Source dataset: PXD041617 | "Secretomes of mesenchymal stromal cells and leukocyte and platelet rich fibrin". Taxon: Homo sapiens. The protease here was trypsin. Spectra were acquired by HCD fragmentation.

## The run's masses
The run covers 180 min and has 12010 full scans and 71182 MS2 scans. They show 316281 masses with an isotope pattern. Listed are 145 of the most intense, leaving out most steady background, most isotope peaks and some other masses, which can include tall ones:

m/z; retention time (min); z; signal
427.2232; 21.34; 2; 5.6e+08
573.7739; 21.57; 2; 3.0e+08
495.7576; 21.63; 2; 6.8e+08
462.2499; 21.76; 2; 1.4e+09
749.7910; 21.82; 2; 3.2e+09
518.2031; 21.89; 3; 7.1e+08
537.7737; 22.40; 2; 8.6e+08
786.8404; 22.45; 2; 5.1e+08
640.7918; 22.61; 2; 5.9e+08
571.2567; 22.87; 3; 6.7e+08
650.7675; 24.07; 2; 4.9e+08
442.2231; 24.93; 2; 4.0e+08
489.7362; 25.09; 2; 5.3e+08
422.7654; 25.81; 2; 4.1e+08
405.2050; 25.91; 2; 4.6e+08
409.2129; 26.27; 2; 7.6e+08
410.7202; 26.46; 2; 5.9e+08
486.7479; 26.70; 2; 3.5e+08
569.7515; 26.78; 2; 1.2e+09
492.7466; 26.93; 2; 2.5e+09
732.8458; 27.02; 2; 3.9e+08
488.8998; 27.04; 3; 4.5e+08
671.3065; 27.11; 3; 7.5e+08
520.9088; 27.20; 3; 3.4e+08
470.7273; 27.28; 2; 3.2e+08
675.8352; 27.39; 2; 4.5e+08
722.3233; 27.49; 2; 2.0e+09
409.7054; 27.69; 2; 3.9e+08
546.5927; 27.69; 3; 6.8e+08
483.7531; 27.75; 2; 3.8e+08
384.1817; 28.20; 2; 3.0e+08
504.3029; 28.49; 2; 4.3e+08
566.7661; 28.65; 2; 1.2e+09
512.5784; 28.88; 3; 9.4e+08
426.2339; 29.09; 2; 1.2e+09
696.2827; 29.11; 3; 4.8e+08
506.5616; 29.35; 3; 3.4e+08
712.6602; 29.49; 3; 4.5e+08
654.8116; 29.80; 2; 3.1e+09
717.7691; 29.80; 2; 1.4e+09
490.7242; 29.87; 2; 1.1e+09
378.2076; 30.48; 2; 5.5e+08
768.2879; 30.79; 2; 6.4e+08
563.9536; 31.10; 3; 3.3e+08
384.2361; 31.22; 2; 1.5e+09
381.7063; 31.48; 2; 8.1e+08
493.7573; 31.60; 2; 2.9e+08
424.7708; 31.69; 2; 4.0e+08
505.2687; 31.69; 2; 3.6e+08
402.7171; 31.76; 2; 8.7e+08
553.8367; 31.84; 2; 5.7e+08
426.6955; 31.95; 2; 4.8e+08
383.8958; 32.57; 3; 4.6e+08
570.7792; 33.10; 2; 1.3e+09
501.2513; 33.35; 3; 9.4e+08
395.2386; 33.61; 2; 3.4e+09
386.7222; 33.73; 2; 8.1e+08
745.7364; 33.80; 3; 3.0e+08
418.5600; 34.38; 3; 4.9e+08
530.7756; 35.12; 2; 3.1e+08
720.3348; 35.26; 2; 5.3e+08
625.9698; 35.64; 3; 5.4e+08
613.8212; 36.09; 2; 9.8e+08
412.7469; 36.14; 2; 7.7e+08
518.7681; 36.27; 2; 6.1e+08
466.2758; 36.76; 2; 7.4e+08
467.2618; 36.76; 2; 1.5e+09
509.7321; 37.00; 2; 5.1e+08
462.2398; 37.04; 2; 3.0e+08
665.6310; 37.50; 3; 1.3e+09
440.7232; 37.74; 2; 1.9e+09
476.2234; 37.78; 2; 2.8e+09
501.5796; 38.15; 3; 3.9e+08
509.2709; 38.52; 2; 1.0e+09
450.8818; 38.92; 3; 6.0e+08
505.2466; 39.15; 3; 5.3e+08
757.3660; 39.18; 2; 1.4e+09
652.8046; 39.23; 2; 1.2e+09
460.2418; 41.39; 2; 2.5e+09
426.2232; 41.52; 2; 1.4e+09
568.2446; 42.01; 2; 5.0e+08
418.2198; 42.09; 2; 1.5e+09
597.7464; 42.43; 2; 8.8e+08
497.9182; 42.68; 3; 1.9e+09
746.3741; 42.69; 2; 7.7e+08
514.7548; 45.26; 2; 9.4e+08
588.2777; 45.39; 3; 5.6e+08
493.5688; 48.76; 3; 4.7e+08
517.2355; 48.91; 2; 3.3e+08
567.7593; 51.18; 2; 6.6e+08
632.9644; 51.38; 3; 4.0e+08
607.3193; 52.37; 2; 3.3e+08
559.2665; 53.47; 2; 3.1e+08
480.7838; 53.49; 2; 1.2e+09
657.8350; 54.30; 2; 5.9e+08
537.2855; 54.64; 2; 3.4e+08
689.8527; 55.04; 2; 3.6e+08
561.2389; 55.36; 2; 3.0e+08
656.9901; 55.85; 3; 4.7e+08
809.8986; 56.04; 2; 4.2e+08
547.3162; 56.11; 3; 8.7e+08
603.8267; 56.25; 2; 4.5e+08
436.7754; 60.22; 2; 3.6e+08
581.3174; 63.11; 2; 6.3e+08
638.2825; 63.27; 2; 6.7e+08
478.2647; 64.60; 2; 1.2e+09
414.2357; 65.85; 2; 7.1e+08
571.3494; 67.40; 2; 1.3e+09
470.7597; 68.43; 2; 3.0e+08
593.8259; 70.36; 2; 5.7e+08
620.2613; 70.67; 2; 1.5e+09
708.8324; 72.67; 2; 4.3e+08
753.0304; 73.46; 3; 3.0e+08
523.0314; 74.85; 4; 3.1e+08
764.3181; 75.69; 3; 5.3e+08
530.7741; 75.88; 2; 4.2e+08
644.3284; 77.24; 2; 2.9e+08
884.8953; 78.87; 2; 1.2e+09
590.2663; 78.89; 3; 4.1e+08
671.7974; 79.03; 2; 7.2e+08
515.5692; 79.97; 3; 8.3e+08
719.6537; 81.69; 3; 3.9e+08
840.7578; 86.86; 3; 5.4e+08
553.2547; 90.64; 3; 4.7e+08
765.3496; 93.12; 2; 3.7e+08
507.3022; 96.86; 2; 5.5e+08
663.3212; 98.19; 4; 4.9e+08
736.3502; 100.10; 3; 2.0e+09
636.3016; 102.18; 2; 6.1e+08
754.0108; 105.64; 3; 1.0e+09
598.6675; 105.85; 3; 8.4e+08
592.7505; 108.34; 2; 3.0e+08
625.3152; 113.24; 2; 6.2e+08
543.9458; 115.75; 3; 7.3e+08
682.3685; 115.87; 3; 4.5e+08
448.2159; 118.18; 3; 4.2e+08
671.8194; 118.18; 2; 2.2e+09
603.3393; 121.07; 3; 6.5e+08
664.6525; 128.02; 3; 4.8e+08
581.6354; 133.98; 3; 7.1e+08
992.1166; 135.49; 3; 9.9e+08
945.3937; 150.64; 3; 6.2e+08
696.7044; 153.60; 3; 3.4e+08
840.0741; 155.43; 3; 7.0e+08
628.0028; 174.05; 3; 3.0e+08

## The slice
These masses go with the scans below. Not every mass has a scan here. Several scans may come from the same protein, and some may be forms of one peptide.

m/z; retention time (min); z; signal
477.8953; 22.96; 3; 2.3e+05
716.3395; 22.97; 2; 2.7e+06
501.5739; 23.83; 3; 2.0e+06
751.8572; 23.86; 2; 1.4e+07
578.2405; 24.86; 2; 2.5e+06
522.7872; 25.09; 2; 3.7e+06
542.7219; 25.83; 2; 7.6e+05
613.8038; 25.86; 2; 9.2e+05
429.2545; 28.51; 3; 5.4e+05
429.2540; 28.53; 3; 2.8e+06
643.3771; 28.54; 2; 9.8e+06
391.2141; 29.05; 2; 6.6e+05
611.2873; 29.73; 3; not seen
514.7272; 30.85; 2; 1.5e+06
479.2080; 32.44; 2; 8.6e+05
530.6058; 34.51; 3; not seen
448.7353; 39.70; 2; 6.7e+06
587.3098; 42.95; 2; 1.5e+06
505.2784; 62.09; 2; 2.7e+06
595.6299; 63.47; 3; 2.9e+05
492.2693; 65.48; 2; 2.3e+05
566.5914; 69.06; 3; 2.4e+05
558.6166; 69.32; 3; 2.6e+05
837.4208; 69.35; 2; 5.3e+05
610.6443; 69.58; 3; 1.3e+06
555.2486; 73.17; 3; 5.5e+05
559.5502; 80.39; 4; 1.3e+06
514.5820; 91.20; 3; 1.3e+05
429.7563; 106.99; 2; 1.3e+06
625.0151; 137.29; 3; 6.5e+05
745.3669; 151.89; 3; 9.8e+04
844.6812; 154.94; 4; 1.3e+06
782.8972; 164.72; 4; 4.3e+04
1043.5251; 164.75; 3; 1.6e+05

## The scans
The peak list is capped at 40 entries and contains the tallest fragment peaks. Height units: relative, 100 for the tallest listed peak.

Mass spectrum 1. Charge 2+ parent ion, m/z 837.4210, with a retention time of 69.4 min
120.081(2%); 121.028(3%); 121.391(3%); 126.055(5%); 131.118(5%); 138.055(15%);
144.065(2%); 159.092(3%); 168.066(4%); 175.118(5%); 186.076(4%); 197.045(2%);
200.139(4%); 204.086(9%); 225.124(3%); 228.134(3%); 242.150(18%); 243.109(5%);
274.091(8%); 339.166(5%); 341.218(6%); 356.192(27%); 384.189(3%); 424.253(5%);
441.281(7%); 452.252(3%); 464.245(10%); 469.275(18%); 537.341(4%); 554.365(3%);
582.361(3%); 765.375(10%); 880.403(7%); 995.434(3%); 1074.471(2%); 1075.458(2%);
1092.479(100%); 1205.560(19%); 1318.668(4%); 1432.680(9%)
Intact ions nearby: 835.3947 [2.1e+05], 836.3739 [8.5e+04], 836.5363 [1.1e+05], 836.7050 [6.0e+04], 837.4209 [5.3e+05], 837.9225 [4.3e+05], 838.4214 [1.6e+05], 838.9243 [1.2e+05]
Candidate peptides:
* IQNLLPDDSVDSTTR - 99%
Protein: Serpin B10 (SERPINB10, P48595)
Ions assigned: y10 = 1092.479, b3 = 356.192, y11 = 1205.560, b2 = 242.150, b4 = 469.275, y4 = 464.245, y7 = 765.375, y13 = 1432.680, a4 = 441.281, y8 = 880.403, int. NLL = 341.218, int. QN = 243.109, b3-NH3 = 339.166, y1 = 175.118, y12 = 1318.668, int. NL-CO = 200.139, int. NL = 228.134, b4-NH3 = 452.252, b2-NH3 = 225.124, a5 = 554.365, y9 = 995.434, b5 = 582.361, y10-H2O = 1074.471, y10-NH3 = 1075.458

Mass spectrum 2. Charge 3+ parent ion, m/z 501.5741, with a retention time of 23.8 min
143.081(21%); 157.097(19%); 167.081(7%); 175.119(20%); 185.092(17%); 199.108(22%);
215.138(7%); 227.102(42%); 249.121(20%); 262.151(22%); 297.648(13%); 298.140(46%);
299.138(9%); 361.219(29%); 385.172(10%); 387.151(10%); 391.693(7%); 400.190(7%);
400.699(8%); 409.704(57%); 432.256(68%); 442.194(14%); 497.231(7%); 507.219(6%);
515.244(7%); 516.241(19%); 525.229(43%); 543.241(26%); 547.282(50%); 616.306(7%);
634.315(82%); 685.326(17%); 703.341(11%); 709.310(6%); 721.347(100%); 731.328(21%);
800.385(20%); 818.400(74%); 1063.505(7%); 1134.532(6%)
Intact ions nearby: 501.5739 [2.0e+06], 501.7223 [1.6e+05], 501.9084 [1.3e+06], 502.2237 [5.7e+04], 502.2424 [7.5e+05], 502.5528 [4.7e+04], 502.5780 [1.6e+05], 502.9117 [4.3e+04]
Candidate peptides:
* AAPEASGTPSSDAVSR - 99%
Protein: Coronin-1A (CORO1A, P31146)
Ions assigned: y7 = 721.347, y6 = 634.315, y8 = 818.400, y4 = 432.256, y8++ = 409.704, y5 = 547.282, int. APE = 298.140, int. PE = 227.102, y3 = 361.219, int. PEASGT = 543.241, y2 = 262.151, int. TP = 199.108, b2 = 143.081, y1 = 175.119, y8-H2O = 800.385, int. PS-CO = 157.097, int. PS = 185.092, int. PEASG = 442.194, y7-H2O = 703.341, int. PSSD = 387.151, int. PEAS = 385.172, y8-H2O++ = 400.699, y6-H2O = 616.306, y11 = 1063.505, int. PS-H2O = 167.081, y12 = 1134.532

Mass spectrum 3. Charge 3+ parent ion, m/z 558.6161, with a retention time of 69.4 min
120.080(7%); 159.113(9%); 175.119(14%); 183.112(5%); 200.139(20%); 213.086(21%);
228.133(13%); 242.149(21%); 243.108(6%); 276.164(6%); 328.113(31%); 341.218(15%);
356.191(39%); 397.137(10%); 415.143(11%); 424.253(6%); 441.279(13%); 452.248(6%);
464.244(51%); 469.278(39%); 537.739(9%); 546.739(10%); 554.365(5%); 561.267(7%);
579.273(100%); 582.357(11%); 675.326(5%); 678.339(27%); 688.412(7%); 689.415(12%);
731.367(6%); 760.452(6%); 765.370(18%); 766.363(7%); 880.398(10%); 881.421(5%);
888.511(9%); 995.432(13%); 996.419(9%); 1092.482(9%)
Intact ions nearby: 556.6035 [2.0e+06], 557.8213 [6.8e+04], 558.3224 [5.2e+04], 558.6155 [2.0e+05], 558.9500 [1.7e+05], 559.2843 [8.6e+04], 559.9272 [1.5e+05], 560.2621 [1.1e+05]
Same neutral mass as scan 1, at another charge and at about the same time. Recurring here: scan 1's b4, b5, y1, y4, y7, y8, y9 and y10.
Candidate peptides:
* IQNLLPDDSVDSTTR - 99%
Protein: Serpin B10 (SERPINB10, P48595)
Ions assigned: y5 = 579.273, y4 = 464.244, b3 = 356.191, b4 = 469.278, int. PDD = 328.113, y6 = 678.339, b2 = 242.149, int. PD = 213.086, int. NL-CO = 200.139, y7 = 765.370, int. NLL = 341.218, y1 = 175.119, y9 = 995.432, int. NL = 228.133, a4 = 441.279, int. PDDS = 415.143, b5 = 582.357, y8 = 880.398, y10++ = 546.739, y10 = 1092.482, y10-H2O++ = 537.739, y5-H2O = 561.267, b4-NH3 = 452.248, int. QN = 243.108, y2 = 276.164, a5 = 554.365

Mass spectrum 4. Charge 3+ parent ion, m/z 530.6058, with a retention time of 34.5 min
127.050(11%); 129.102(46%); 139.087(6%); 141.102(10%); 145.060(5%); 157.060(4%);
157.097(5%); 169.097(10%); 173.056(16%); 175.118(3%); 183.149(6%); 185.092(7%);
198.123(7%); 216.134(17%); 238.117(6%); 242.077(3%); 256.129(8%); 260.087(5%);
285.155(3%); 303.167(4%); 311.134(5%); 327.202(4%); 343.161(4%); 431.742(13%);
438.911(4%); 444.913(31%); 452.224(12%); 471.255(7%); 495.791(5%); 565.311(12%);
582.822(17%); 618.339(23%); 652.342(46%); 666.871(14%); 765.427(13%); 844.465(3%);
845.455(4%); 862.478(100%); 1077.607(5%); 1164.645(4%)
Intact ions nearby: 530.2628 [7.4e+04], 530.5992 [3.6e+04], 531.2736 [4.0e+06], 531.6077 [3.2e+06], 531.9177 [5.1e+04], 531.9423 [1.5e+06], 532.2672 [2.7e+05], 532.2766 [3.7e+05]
Candidate peptides: no confident match

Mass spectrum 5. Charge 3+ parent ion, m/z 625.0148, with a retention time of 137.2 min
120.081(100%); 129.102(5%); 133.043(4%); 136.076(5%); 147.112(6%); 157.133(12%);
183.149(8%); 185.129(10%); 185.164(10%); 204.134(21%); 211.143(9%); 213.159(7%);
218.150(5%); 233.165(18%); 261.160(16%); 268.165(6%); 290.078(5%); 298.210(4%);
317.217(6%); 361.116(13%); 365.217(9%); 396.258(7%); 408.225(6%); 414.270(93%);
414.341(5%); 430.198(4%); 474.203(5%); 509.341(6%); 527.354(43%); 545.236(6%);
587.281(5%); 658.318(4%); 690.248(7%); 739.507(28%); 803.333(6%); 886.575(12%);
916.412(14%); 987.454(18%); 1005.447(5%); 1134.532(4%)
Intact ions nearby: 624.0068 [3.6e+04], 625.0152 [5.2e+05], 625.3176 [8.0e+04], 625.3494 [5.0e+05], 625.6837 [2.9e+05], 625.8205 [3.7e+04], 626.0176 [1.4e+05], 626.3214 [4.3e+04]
Candidate peptides:
* ALIC(cam)EASGGGAFLVLPLGK - 99%
Protein: Coronin-1A (CORO1A, P31146)
Ions assigned: F immonium = 120.081, y4 = 414.270, y5 = 527.354, y7 = 739.507, y2 = 204.134, b11 = 987.454, int. FL-CO = 233.165, int. FL = 261.160, b10 = 916.412, int. C(cam)EA = 361.116, y8 = 886.575, a2 = 157.133, int. LV-CO = 185.164, b2 = 185.129, int. LP = 211.143, int. LP-CO = 183.149, int. LV = 213.159, y4-H2O = 396.258, int. PLG = 268.165, y3 = 317.217, y1 = 147.112, b5 = 587.281, y1-H2O = 129.102, int. C(cam)E = 290.078, int. IC(cam)EA = 474.203, b3 = 298.210, b6 = 658.318, b12 = 1134.532, C(cam) immonium = 133.043

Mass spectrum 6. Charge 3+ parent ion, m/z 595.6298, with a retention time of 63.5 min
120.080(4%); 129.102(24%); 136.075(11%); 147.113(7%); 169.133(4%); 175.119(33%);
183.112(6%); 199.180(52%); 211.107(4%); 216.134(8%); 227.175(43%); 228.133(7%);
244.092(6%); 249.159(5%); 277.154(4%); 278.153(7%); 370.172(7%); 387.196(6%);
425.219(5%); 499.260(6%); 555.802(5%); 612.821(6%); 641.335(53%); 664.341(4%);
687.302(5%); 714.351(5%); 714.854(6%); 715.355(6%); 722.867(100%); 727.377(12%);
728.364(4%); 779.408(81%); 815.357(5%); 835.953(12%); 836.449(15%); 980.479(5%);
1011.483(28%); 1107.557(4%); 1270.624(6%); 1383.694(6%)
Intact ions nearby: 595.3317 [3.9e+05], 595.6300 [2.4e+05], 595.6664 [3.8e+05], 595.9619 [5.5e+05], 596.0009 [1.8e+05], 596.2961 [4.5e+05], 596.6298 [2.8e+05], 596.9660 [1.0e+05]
Candidate peptides:
* INETTSKPVQMMFMK - 90%
Protein: Serpin B10 (SERPINB10, P48595)
Ions assigned: y8 = 1011.483, y1-H2O = 129.102, b2 = 228.133, y2 = 278.153, y1 = 147.113, y12++ M+1 = 715.355, y12++ = 714.854, y5 = 687.302, y3 = 425.219, y6 = 815.357, F immonium = 120.080, b2-NH3 = 211.107, y11++ = 664.341

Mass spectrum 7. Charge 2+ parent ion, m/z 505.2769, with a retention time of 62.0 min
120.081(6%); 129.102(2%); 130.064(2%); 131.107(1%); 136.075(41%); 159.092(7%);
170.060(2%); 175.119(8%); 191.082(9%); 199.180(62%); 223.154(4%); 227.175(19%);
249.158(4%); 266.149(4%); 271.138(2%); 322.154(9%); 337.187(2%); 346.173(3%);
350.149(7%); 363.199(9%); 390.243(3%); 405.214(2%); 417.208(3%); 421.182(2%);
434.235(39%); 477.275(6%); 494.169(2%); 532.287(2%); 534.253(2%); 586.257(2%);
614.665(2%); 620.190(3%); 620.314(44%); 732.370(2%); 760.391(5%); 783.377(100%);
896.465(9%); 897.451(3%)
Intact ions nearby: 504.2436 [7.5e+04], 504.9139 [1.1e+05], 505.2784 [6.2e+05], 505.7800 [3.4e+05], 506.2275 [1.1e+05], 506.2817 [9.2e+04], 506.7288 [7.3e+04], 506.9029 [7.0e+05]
Candidate peptides:
* LIYWASTR - 99%
Protein: Immunoglobulin kappa variable 4-1 (IGKV4-1, P06312)
Ions assigned: y6 = 783.377, a2 = 199.180, y5 = 620.314, Y immonium = 136.075, y4 = 434.235, b2 = 227.175, y3 = 363.199, int. YW-CO = 322.154, y7 = 896.465, y1 = 175.119, int. YW = 350.149, W immonium = 159.092, y4-NH3 = 417.208, b3 = 390.243, y3-NH3 = 346.173

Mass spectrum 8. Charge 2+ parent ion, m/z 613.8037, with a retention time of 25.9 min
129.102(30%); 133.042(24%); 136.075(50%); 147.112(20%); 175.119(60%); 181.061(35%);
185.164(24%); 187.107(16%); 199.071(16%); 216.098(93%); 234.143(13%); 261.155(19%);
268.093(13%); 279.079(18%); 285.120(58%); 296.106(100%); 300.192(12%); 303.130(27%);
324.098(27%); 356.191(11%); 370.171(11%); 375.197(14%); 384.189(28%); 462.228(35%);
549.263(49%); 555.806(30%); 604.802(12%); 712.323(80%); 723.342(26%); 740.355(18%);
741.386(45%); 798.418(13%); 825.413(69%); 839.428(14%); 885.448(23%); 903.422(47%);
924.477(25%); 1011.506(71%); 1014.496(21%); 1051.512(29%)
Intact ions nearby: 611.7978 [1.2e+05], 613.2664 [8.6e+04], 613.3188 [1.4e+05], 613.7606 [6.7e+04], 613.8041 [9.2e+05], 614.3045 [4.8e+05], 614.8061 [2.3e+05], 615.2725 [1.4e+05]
Candidate peptides:
* SQSVLYSSNNK - 99%
Protein: Immunoglobulin kappa variable 4-1 (IGKV4-1, P06312)
Ions assigned: b2 = 216.098, y6 = 712.323, y9 = 1011.506, y7 = 825.413, b3-H2O = 285.120, Y immonium = 136.075, y5 = 549.263, y4 = 462.228, y1-H2O = 129.102, b4-H2O = 384.189, b3 = 303.130, y8 = 924.477, y1 = 147.112, y2 = 261.155, b2-NH3 = 199.071, int. SV = 187.107, y3 = 375.197, precursor-H2O++ = 604.802, int. SVL = 300.192

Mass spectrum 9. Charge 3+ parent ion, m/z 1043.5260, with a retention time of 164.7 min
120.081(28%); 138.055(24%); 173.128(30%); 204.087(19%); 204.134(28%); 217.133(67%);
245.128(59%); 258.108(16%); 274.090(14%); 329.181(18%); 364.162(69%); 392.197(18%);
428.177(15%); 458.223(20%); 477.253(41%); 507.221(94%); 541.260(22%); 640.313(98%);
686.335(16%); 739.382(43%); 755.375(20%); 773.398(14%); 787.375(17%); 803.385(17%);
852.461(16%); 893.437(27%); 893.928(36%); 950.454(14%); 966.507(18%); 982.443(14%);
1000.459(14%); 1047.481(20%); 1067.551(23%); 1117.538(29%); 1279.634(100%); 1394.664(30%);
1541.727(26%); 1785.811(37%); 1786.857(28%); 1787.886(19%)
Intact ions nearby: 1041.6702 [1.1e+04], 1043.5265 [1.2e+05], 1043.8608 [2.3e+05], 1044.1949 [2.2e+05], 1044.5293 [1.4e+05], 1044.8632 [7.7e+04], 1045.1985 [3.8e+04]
Candidate peptides:
* SLQELDTSSGVLLPFFDPDTNIVYLC(cam)GK - 99%
Protein: Coronin-1A (CORO1A, P31146)
Ions assigned: y11 = 1279.634, y5 = 640.313, int. PFFD = 507.221, y3 = 364.162, int. PF-CO = 217.133, int. PF = 245.128, y6 = 739.382, y4 = 477.253, a2 = 173.128, y12 = 1394.664, b11 = 1117.538, y2 = 204.134, F immonium = 120.081, y15++ = 893.437, y13 = 1541.727, y9 = 1067.551, int. PDTNI = 541.260, b4 = 458.223, b3 = 329.181, y8 = 966.507, int. PFF = 392.197, b7 = 787.375, y7 = 852.461, b6 = 686.335, int. QE = 258.108, int. PDTN = 428.177, b10-H2O = 1000.459

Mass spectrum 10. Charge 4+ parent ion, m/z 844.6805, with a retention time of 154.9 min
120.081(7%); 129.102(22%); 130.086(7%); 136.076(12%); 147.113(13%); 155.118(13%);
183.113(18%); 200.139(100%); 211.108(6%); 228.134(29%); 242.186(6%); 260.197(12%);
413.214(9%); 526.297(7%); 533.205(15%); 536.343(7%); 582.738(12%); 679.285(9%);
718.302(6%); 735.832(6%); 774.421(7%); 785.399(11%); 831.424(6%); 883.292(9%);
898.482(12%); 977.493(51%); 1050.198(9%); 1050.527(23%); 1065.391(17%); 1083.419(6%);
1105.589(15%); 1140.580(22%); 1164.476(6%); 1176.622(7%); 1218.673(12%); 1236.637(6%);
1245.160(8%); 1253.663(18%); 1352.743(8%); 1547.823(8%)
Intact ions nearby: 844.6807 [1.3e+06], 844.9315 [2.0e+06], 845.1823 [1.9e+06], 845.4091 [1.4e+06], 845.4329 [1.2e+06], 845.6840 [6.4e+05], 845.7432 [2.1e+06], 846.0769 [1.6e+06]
Candidate peptides:
* NLSNSEEIHSDFQTLISEILKPNDDYLLK - 90%
Protein: Serpin B10 (SERPINB10, P48595)
Ions assigned: a2 = 200.139, y8 = 977.493, b2 = 228.134, y27+++ M+1 = 1050.527, y1-H2O = 129.102, y9 = 1105.589, y1 = 147.113, Y immonium = 136.076, y2 = 260.197, y10 = 1218.673, y27+++ = 1050.198, y21++ = 1245.160, y13 = 1547.823, y20++ = 1176.622, y4 = 536.343, y1-NH3 = 130.086, y13++ = 774.421, F immonium = 120.081, b2-NH3 = 211.108, y2-H2O = 242.186, y21-NH3++ = 1236.637, int. PNDDYL = 718.302

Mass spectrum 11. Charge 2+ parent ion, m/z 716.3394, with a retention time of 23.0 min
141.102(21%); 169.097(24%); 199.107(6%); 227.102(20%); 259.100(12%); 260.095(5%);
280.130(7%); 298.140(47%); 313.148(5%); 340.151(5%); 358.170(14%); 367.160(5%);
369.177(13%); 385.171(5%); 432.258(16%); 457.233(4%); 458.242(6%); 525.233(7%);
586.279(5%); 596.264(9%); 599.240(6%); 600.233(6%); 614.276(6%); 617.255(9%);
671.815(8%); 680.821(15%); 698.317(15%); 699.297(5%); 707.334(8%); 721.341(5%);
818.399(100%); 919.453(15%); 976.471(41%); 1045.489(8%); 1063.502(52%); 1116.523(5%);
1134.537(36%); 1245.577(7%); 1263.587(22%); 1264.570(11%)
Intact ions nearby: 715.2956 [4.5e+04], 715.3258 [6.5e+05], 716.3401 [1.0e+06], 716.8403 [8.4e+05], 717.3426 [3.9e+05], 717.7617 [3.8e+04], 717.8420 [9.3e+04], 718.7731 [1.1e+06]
Relative to scan 2, the neutral mass is about 71.04 Da lighter. Shared peaks include scan 2's y4, y7, y8, y11 and y12.
Candidate peptides:
* APEASGTPSSDAVSR - 99%
Protein: Coronin-1A (CORO1A, P31146)
Ions assigned: y8 = 818.399, y11 = 1063.502, b3 = 298.140, y10 = 976.471, y12 = 1134.537, b2 = 169.097, y13 = 1263.587, a2 = 141.102, int. PE = 227.102, y4 = 432.258, y14++ = 680.821, y9 = 919.453, b4 = 369.177, b7-H2O = 596.264, y14-H2O++ = 671.815, precursor-H2O++ = 707.334, y11-H2O = 1045.489, y13-H2O = 1245.577, b3-H2O = 280.130, b7 = 614.276, int. TP = 199.107, int. PEAS = 385.171, a7 = 586.279, y12-H2O = 1116.523, y7 = 721.341

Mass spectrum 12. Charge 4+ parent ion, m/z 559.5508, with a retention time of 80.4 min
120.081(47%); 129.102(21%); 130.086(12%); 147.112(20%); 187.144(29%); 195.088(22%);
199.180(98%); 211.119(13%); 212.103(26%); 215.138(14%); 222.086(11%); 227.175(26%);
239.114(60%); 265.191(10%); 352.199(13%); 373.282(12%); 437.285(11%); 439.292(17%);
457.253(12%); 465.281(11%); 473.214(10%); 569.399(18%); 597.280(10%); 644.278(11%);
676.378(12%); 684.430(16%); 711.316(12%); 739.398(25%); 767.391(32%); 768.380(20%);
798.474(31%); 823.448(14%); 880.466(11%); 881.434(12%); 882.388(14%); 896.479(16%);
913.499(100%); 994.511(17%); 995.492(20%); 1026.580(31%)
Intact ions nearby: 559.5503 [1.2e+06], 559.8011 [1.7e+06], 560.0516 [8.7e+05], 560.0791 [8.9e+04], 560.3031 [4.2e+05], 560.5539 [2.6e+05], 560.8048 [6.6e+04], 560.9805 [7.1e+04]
Candidate peptides:
* GNNAFRVYRMLPLSERPSK - 35%
Ions assigned: y8 = 913.499, F immonium = 120.081, y9 = 1026.580, y1-H2O = 129.102, y1 = 147.112, y8-NH3 = 896.479, y8++ = 457.253, y1-NH3 = 130.086

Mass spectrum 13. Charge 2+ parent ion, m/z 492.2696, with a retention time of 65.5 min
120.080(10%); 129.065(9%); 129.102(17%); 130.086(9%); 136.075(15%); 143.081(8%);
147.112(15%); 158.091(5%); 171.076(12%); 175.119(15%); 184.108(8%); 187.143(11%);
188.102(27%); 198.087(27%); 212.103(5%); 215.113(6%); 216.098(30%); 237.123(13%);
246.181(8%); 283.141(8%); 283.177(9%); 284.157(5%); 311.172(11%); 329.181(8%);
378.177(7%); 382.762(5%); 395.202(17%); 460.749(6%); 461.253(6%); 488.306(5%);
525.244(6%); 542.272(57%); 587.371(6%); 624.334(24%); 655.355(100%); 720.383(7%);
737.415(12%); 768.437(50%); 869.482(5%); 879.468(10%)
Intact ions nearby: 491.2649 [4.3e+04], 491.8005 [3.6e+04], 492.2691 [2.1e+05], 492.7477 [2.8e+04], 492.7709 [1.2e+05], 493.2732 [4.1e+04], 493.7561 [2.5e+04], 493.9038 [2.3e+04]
Candidate peptides:
* NTILFYGR - 99%
Protein: Serpin B10 (SERPINB10, P48595)
Ions assigned: y5 = 655.355, y4 = 542.272, y6 = 768.437, b2 = 216.098, a2 = 188.102, b2-H2O = 198.087, y3 = 395.202, Y immonium = 136.075, y1 = 175.119, b3-H2O = 311.172, F immonium = 120.080, b3 = 329.181, y3-NH3 = 378.177, y4-NH3 = 525.244, y2-NH3 = 215.113, y7 = 869.482, y1-NH3 = 158.091

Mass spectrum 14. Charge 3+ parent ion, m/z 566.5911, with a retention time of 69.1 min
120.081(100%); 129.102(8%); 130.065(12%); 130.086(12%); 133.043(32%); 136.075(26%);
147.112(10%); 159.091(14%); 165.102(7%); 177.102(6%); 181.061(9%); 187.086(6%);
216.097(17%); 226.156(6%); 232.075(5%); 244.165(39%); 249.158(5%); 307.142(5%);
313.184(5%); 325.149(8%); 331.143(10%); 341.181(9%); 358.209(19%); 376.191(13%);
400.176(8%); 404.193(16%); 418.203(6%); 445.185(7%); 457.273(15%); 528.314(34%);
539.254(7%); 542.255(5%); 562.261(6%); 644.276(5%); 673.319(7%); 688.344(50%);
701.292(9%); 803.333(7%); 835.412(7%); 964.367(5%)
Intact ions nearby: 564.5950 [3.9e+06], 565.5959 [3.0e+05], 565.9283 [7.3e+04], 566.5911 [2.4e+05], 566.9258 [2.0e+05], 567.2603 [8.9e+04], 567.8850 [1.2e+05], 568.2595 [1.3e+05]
Candidate peptides:
* SQTTWDSGFC(cam)AVNPK - 99%
Protein: Coronin-1A (CORO1A, P31146)
Ions assigned: F immonium = 120.081, y6 = 688.344, y2 = 244.165, y5 = 528.314, C(cam) immonium = 133.043, y3 = 358.209, b2 = 216.097, y4 = 457.273, W immonium = 159.091, y1-NH3 = 130.086, int. C(cam)AV = 331.143, y1 = 147.112, y3-NH3 = 341.181, b6-H2O = 701.292, y1-H2O = 129.102, b4-H2O = 400.176, int. C(cam)AVN = 445.185, y7 = 835.412, y2-H2O = 226.156, int. C(cam)A = 232.075

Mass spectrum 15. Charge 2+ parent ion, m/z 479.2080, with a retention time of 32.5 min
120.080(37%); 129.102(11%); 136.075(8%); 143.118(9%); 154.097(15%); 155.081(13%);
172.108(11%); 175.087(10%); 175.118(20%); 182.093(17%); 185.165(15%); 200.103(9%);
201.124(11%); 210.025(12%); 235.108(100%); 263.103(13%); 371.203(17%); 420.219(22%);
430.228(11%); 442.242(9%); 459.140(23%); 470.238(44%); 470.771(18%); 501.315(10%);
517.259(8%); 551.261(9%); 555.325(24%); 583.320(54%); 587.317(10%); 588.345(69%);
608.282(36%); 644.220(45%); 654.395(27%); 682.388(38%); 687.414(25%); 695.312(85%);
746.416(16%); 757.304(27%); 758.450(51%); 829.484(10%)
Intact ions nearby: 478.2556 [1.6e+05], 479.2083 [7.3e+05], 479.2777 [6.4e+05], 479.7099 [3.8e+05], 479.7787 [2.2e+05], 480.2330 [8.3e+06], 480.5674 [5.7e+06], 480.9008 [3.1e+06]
Candidate peptides:
* DFSGMSSAR - 99%
Protein: Serpin B10 (SERPINB10, P48595)
Ions assigned: a2 = 235.108, y7 = 695.312, F immonium = 120.080, y6 = 608.282, y4 = 420.219, y1 = 175.118, b2 = 263.103, y5 = 551.261

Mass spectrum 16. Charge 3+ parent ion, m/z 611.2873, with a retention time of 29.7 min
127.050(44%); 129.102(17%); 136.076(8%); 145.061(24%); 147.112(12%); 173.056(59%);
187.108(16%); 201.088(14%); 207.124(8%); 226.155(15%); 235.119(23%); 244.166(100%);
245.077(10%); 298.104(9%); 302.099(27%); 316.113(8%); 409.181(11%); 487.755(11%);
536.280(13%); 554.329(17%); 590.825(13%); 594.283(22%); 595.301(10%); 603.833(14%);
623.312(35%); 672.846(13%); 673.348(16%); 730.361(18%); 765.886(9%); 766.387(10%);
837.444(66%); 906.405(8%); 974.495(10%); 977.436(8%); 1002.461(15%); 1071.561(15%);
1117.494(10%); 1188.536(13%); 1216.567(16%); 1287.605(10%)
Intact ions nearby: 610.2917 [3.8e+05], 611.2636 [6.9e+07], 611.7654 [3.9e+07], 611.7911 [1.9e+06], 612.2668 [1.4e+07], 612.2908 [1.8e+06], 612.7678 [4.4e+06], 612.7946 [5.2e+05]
Candidate peptides:
* GDEADVSSPHPGEPNVPK - 99%
Protein: Inositol 1,4,5-triphosphate receptor associated 1 (IRAG1, Q9Y6F6)
Ions assigned: y2 = 244.166, y8 = 837.444, b2 = 173.056, y12++ = 623.312, b3 = 302.099, a2 = 145.061, int. PH = 235.119, int. PGEPNV = 594.283, y14++ = 730.361, y5 = 554.329, y1-H2O = 129.102, y13++ M+1 = 673.348, int. VS = 187.108, y10 = 1071.561, y2-H2O = 226.155, int. EA = 201.088, y10++ = 536.280, y13++ = 672.846, y1 = 147.112, int. SSPH = 409.181, y9++ = 487.755, y15++ M+1 = 766.387, int. DE = 245.077, y9 = 974.495, int. DEA-H2O = 298.104, y15++ = 765.886, int. PH-CO = 207.124, int. DEA = 316.113

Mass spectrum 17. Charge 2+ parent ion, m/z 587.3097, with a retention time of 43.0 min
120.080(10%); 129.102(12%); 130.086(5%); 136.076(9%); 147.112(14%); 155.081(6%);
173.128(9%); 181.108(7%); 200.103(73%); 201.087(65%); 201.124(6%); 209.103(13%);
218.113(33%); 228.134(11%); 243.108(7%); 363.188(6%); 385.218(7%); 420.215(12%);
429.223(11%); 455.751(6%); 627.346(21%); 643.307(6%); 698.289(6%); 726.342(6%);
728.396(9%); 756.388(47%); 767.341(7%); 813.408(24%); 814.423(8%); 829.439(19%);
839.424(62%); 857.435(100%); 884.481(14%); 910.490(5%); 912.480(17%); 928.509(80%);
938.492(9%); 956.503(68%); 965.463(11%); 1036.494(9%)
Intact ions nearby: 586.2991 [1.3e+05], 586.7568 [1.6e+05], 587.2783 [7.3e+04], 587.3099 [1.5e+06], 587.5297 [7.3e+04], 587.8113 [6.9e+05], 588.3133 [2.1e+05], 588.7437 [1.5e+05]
Candidate peptides:
* LDRLEETVQA - 99%
Protein: Coronin-1A (CORO1A, P31146)
Ions assigned: b7 = 857.435, a8 = 928.509, y2-H2O = 200.103, b8 = 956.503, y2-NH3 = 201.087, b7-H2O = 839.424, b6 = 756.388, y2 = 218.113, b5 = 627.346, a7 = 829.439, b7-H2O++ = 420.215, int. VQ = 228.134, b7++ = 429.223, a6 = 728.396, b8-H2O = 938.492, b3 = 385.218, a2 = 201.124

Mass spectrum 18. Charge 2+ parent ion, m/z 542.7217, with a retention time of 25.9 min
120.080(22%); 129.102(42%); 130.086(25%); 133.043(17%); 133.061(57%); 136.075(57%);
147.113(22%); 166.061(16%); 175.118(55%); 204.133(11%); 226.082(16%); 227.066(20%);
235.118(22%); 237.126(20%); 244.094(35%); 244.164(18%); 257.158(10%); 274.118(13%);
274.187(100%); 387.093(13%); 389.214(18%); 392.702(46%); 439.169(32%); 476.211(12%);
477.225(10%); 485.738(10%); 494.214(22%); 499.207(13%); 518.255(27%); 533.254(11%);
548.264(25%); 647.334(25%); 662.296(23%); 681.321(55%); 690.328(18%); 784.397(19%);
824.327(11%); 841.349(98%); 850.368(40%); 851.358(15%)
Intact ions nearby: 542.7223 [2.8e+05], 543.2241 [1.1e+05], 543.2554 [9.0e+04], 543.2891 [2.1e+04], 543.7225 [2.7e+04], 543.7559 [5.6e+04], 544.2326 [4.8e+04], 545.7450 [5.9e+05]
Candidate peptides:
* DQC(cam)YEDVR - 99%
Protein: Coronin-1A (CORO1A, P31146)
Ions assigned: y2 = 274.187, y6 = 841.349, Y immonium = 136.075, y5 = 681.321, y1 = 175.118, b2 = 244.094, y4 = 518.255, b2-NH3 = 227.066, y3 = 389.214, C(cam) immonium = 133.043, b2-H2O = 226.082, b3-NH3 = 387.093, y7-H2O++ = 476.211, y6-NH3 = 824.327, y2-NH3 = 257.158

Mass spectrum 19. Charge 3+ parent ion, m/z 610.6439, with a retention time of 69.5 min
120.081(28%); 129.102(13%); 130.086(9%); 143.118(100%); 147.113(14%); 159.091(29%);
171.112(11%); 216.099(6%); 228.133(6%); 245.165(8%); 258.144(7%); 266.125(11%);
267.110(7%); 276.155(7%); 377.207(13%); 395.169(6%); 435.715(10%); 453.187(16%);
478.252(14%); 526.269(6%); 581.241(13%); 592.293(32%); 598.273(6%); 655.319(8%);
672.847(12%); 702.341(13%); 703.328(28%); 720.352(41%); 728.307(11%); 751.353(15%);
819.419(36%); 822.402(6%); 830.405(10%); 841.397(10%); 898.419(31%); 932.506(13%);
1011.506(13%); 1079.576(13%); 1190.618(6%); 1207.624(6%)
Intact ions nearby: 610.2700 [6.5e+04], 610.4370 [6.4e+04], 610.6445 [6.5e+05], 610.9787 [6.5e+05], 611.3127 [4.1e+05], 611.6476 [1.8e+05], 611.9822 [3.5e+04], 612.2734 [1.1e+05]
Candidate peptides:
* GIWEHQFLVQNTTEK - 99%
Protein: Serpin B10 (SERPINB10, P48595)
Ions assigned: a2 = 143.118, y6 = 720.352, y7 = 819.419, y5 = 592.293, b7 = 898.419, W immonium = 159.091, y6-NH3 = 703.328, F immonium = 120.081, int. WEH = 453.187, b6 = 751.353, y1 = 147.113, y4 = 478.252, y6-H2O = 702.341, y9 = 1079.576, y3 = 377.207, b8 = 1011.506, y8 = 932.506, y1-H2O = 129.102, y11++ = 672.847, int. HQ = 266.125, b2 = 171.112, y13++ = 830.405, y1-NH3 = 130.086, y2-H2O = 258.144, y2 = 276.155, int. EH = 267.110, y10-NH3 = 1190.618, int. NT = 216.099, int. VQ = 228.133, int. EHQ = 395.169, y10 = 1207.624

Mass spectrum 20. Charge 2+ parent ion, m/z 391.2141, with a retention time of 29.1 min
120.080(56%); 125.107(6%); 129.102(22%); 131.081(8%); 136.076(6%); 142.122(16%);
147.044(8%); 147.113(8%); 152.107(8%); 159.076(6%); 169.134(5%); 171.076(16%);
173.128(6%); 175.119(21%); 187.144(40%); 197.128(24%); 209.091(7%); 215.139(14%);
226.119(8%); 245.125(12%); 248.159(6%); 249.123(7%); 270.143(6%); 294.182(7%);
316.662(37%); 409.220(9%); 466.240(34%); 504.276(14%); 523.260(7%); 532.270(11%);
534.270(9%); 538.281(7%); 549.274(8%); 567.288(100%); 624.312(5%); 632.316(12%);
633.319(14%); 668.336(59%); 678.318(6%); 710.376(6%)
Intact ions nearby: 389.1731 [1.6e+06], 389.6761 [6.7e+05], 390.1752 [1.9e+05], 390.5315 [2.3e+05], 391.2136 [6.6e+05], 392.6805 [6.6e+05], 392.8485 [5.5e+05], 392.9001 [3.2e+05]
Candidate peptides:
* LTTGFSR - 99%
Protein: Coronin-1A (CORO1A, P31146)
Ions assigned: y5 = 567.288, y6 = 668.336, F immonium = 120.080, a2 = 187.144, y4 = 466.240, b2-H2O = 197.128, y1 = 175.119, b2 = 215.139, y2-NH3 = 245.125, y3 = 409.220, y5-H2O = 549.274, int. TG-CO = 131.081, int. TG = 159.076

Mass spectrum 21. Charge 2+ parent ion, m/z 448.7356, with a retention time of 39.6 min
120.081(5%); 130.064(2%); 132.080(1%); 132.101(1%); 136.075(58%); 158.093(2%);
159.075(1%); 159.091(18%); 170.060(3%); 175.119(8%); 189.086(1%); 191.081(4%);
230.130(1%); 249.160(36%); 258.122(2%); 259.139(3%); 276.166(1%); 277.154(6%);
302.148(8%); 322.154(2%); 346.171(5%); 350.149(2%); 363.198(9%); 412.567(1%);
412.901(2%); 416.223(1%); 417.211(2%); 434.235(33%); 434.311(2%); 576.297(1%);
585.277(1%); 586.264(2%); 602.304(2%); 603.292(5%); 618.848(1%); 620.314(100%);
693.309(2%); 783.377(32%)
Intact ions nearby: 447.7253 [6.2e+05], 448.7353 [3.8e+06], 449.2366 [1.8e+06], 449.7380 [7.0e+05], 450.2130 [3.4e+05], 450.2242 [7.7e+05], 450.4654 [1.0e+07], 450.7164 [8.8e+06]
Compared with scan 7, the neutral mass is about 113.08 Da lighter. Recurring here: scan 7's y1, y3, y4, y5 and y6. Moved by the same mass: that scan's b3 to 277.154 (b2 here).
Candidate peptides:
* IYWASTR - 99%
Protein: Immunoglobulin kappa variable 4-1 (IGKV4-1, P06312)
Ions assigned: y5 = 620.314, Y immonium = 136.075, a2 = 249.160, y4 = 434.235, y6 = 783.377, W immonium = 159.091, y3 = 363.198, y1 = 175.119, y5-NH3++ = 302.148, b2 = 277.154, y3-NH3 = 346.171, b5-H2O = 603.292, y1-NH3 = 158.093, int. YW = 350.149, y4-NH3 = 417.211, int. YW-CO = 322.154, int. WA = 258.122, y5-H2O = 602.304, y4-H2O = 416.223, y2 = 276.166, int. AS = 159.075, int. WA-CO = 230.130, int. ST = 189.086

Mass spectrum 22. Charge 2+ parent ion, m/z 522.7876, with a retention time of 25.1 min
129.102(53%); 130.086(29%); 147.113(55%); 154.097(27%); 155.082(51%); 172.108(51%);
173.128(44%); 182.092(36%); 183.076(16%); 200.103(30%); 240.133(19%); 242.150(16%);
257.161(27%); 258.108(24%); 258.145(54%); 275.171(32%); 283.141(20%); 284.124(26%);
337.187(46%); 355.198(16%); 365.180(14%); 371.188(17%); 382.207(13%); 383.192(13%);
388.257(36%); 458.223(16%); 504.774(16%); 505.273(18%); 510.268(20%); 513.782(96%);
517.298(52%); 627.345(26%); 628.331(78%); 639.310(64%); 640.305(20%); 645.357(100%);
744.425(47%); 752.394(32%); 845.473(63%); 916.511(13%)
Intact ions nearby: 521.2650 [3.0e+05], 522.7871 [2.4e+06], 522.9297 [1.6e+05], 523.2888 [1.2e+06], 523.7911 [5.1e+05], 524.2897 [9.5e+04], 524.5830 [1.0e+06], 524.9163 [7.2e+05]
Candidate peptides:
* QATVQELQK - 99%
Protein: Coronin-1A (CORO1A, P31146)
Ions assigned: y5 = 645.357, precursor-H2O++ = 513.782, y5-NH3 = 628.331, b6-H2O = 639.310, y7 = 845.473, y1 = 147.113, y2-NH3 = 258.145, y1-H2O = 129.102, y4 = 517.298, a2 = 172.108, y6 = 744.425, y3 = 388.257, b2-H2O = 182.092, b7-H2O = 752.394, y2 = 275.171, b2 = 200.103, y1-NH3 = 130.086, y2-H2O = 257.161, y5-H2O = 627.345, b3-NH3 = 284.124, int. QE = 258.108, b3-H2O = 283.141, b5-H2O = 510.268, b2-NH3 = 183.076, int. TVQE = 458.223, int. LQ = 242.150, y8 = 916.511, b4-H2O = 382.207, b4-NH3 = 383.192

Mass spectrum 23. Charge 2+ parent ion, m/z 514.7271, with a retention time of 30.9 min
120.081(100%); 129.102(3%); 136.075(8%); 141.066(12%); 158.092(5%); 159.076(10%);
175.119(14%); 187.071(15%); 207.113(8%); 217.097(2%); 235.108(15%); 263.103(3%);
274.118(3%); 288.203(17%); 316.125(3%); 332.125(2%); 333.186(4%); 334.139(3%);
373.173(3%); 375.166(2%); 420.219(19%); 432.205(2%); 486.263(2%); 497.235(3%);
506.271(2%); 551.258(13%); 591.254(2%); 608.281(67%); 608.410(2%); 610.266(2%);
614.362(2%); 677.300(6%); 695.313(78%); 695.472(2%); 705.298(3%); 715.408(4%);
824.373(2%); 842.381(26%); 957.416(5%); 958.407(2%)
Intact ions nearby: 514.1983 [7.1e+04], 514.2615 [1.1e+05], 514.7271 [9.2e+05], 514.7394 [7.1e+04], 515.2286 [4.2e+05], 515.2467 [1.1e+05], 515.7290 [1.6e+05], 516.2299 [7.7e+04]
Compared with scan 15, the neutral mass is about 71.04 Da heavier. Recurring here: scan 15's y1, y4, y5, y6 and y7. Shifted by that mass: scan 15's b2 to 334.139 (b3 here).
Candidate peptides:
* ADFSGMSSAR - 99%
Protein: Serpin B10 (SERPINB10, P48595)
Ions assigned: F immonium = 120.081, y7 = 695.313, y6 = 608.281, y8 = 842.381, y4 = 420.219, int. FS = 235.108, b2 = 187.071, y1 = 175.119, y5 = 551.258, a2 = 159.076, int. FS-CO = 207.113, y7-H2O = 677.300, y9 = 957.416, y1-NH3 = 158.092, y3 = 333.186, b3 = 334.139, int. DF = 263.103, b3-H2O = 316.125, int. FS-H2O = 217.097, y8-H2O = 824.373, y6-NH3 = 591.254

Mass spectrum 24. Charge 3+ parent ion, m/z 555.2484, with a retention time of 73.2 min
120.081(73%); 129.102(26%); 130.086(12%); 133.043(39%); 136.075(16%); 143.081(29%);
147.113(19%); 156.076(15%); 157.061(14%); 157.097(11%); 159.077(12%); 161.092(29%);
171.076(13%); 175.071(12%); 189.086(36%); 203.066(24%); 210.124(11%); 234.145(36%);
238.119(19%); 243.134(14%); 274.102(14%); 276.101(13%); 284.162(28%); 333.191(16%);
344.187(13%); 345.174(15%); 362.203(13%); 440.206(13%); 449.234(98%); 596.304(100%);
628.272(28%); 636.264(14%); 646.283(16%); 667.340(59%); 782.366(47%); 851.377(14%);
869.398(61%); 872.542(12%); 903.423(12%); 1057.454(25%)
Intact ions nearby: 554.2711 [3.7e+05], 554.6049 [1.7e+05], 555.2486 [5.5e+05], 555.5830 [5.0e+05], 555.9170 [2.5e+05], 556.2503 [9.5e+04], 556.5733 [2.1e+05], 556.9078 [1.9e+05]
Candidate peptides:
* STLSSMGMSDAFSQSK - 99%
Protein: Serpin B10 (SERPINB10, P48595)
Ions assigned: y5 = 596.304, y4 = 449.234, F immonium = 120.081, y8 = 869.398, y6 = 667.340, y7 = 782.366, y2 = 234.145, b2 = 189.086, a2 = 161.092, b3-H2O = 284.162, y1-H2O = 129.102, y10 = 1057.454, int. SD = 203.066, y1 = 147.113, b7-H2O = 646.283, y3-NH3 = 345.174, int. SDA = 274.102, int. SS-H2O = 157.061, y3 = 362.203, b2-H2O = 171.076, int. SMG = 276.101, int. SS = 175.071, y1-NH3 = 130.086

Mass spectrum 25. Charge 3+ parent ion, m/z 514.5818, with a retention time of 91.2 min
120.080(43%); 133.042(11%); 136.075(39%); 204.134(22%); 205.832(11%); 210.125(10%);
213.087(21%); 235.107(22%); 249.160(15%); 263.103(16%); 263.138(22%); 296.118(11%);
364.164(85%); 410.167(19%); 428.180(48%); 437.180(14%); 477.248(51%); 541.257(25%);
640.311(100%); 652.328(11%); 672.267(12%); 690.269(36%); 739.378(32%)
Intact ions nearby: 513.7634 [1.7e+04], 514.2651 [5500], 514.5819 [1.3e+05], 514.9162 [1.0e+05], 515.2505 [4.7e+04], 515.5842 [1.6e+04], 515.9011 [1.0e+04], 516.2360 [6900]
Compared with scan 9, this peptide measures about 1586.83 Da lighter. The peaks in common include scan 9's y2, y3, y4, y5 and y6.
Candidate peptides:
* FDPDTNIVYLC(cam)GK - 99%
Protein: Coronin-1A (CORO1A, P31146)
Ions assigned: y5 = 640.311, y3 = 364.164, y4 = 477.248, int. PDTN = 428.180, F immonium = 120.080, Y immonium = 136.075, b6 = 690.269, y6 = 739.378, int. PDTNI = 541.257, int. VY = 263.138, a2 = 235.107, y2 = 204.134, int. DP = 213.087, b2 = 263.103, b6-H2O = 672.267, C(cam) immonium = 133.042

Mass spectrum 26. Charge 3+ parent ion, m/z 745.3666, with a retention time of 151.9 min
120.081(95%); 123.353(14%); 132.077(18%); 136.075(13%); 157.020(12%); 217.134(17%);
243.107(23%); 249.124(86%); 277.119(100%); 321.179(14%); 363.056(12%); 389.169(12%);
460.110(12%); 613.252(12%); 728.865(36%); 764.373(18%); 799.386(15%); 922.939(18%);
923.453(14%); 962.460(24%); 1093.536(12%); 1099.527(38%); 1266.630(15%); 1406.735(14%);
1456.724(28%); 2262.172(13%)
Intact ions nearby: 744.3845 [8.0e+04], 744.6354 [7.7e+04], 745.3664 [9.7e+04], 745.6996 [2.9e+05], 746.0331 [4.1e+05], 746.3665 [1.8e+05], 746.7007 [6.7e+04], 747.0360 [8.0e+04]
Candidate peptides:
* FEITSEAPFLHYLSMFSSK - 90%
Protein: Coronin-1A (CORO1A, P31146)
Ions assigned: b2 = 277.119, F immonium = 120.081, a2 = 249.124, y9 = 1099.527, y12++ = 728.865, y12 = 1456.724, y8 = 962.460, y13++ = 764.373, y16++ = 922.939, y7 = 799.386, y3 = 321.179, Y immonium = 136.075

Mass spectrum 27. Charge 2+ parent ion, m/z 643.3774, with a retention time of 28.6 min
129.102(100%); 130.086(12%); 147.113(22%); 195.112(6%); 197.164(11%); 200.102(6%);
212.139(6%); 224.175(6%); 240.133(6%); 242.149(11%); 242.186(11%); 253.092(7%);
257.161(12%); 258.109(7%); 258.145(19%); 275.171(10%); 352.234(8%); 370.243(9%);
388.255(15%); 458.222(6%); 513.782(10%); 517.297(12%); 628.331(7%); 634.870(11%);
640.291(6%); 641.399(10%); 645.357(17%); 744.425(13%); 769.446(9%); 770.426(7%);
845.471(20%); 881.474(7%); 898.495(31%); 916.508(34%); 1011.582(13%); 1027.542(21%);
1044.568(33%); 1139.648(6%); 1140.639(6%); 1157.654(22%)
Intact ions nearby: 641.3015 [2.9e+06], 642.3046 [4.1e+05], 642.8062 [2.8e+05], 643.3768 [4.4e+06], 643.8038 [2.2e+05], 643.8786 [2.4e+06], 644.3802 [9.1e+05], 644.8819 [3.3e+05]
Against scan 22, the neutral mass is about 241.18 Da heavier. Recurring here: that scan's y1, y2, y3, y4, y5, y6, y7 and y8.
Candidate peptides:
* KLQATVQELQK - 99%
Protein: Coronin-1A (CORO1A, P31146)
Ions assigned: y1-H2O = 129.102, y8 = 916.508, y9 = 1044.568, b8 = 898.495, y10 = 1157.654, y1 = 147.113, y9-NH3 = 1027.542, y7 = 845.471, y2-NH3 = 258.145, y5 = 645.357, y3 = 388.255, b9 = 1011.582, y6 = 744.425, y4 = 517.297, y2-H2O = 257.161, y1-NH3 = 130.086, b2 = 242.186, int. LQ = 242.149, precursor-NH3++ = 634.870, y2 = 275.171, y9-H2O++ = 513.782, b6 = 641.399, b3 = 370.243, b3-H2O = 352.234, int. QE = 258.109, b8-NH3 = 881.474, y5-NH3 = 628.331, b2-H2O = 224.175, int. QA = 200.102, int. TVQE = 458.222, b10 = 1139.648

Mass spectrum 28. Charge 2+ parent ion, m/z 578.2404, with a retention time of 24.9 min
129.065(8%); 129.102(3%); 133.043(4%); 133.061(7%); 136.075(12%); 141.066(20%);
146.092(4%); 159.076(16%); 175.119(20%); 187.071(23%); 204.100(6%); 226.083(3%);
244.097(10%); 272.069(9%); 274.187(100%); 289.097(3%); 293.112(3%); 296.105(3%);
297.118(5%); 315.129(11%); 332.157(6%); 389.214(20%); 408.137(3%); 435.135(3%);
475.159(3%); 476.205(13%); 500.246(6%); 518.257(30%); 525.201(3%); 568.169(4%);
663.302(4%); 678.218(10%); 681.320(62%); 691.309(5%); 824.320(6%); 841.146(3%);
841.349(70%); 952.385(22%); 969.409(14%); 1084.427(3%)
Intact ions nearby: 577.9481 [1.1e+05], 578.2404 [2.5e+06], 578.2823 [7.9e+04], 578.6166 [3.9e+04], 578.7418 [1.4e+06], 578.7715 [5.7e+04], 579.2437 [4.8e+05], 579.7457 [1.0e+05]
Against scan 18, the neutral mass is about 71.04 Da heavier. Shared peaks include scan 18's y1, y2, y3, y4, y5 and y6. Shifted by that mass: scan 18's b2 to 315.129 (b3 here).
Candidate peptides:
* ADQC(cam)YEDVR - 99%
Protein: Coronin-1A (CORO1A, P31146)
Ions assigned: y2 = 274.187, y6 = 841.349, y5 = 681.320, y4 = 518.257, b2 = 187.071, y7-NH3 = 952.385, y1 = 175.119, y3 = 389.214, a2 = 159.076, y7 = 969.409, y7-H2O++ = 476.205, Y immonium = 136.075, b3 = 315.129, y5-H2O++ = 332.157, y4-H2O = 500.246, y6-NH3 = 824.320, b3-H2O = 297.118, int. C(cam)YED = 568.169, C(cam) immonium = 133.043, y8 = 1084.427, int. QC(cam) = 289.097, b4 = 475.159, int. YED = 408.137, int. YE = 293.112

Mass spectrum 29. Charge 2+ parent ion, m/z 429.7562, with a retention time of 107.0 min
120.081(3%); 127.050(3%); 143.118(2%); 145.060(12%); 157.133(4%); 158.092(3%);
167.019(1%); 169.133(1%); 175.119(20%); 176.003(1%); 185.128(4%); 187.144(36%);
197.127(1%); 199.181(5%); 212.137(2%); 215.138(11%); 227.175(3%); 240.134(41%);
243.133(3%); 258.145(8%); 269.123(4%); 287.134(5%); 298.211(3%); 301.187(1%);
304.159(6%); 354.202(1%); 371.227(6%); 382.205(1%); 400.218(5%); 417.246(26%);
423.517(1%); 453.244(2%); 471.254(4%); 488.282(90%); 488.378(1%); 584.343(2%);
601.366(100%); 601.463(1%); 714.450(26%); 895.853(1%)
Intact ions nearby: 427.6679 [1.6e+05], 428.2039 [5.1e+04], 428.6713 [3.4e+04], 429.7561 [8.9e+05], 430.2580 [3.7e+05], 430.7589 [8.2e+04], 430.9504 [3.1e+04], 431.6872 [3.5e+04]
Candidate peptides:
* EKLAELR - 60%
Ions assigned: y5 = 601.366, y4 = 488.282, b2-H2O = 240.134, y3 = 417.246, y1 = 175.119, int. EL-CO = 215.138, b2 = 258.145, b3 = 371.227, y3-NH3 = 400.218, y4-NH3 = 471.254, int. LA = 185.128, int. LA-CO = 157.133, int. EL = 243.133, y1-NH3 = 158.092, y5-NH3 = 584.343, b3-NH3 = 354.202, y5++ = 301.187

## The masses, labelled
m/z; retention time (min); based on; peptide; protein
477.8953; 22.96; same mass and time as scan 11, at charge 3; APEASGTPSSDAVSR; CORO1A
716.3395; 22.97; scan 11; APEASGTPSSDAVSR; CORO1A
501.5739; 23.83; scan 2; AAPEASGTPSSDAVSR; CORO1A
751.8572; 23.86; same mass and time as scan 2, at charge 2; AAPEASGTPSSDAVSR; CORO1A
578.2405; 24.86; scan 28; ADQC(cam)YEDVR; CORO1A
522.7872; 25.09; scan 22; QATVQELQK; CORO1A
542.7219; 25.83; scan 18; DQC(cam)YEDVR; CORO1A
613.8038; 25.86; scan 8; SQSVLYSSNNK; IGKV4-1
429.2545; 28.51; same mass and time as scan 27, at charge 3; KLQATVQELQK; CORO1A
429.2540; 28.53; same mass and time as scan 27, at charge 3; KLQATVQELQK; CORO1A
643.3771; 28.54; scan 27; KLQATVQELQK; CORO1A
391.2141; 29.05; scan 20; LTTGFSR; CORO1A
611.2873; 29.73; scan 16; GDEADVSSPHPGEPNVPK; IRAG1
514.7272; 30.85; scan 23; ADFSGMSSAR; SERPINB10
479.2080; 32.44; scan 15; DFSGMSSAR; SERPINB10
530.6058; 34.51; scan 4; no label; -
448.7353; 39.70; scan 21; IYWASTR; IGKV4-1
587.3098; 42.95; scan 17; LDRLEETVQA; CORO1A
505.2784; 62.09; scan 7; LIYWASTR; IGKV4-1
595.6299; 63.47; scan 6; INETTSKPVQMMFMK; SERPINB10
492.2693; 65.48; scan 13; NTILFYGR; SERPINB10
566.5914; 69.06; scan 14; SQTTWDSGFC(cam)AVNPK; CORO1A
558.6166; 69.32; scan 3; IQNLLPDDSVDSTTR; SERPINB10
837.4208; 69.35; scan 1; IQNLLPDDSVDSTTR; SERPINB10
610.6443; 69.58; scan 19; GIWEHQFLVQNTTEK; SERPINB10
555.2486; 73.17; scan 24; STLSSMGMSDAFSQSK; SERPINB10
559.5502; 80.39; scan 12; GNNAFRVYRMLPLSERPSK (only a guess); -
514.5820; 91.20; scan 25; FDPDTNIVYLC(cam)GK; CORO1A
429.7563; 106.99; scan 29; EKLAELR (uncertain); -
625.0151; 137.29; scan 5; ALIC(cam)EASGGGAFLVLPLGK; CORO1A
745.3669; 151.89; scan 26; FEITSEAPFLHYLSMFSSK; CORO1A
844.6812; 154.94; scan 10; NLSNSEEIHSDFQTLISEILKPNDDYLLK; SERPINB10
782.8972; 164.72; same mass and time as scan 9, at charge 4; SLQELDTSSGVLLPFFDPDTNIVYLC(cam)GK; CORO1A
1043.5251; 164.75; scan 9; SLQELDTSSGVLLPFFDPDTNIVYLC(cam)GK; CORO1A

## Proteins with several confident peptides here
- Scans 1, 3, 6, 10, 13, 15, 19, 23 and 24: 8 peptides of Serpin B10 (SERPINB10, P48595). These scans cover residues 81-109, 166-180, 191-205, 209-223, 304-329 and 386-393 of its 397 residues.
- Scans 2, 5, 9, 11, 14, 17, 18, 20, 22, 25, 26, 27 and 28: 13 peptides of Coronin-1A (CORO1A, P31146). These scans cover residues 21-29, 31-45, 48-66, 235-241, 260-287, 295-313, 417-432, 439-449 and 451-460 of its 461 residues.
- Scans 7, 8 and 21: 3 peptides of Immunoglobulin kappa variable 4-1 (IGKV4-1, P06312). These scans cover residues 46-56 and 73-80 of its 121 residues.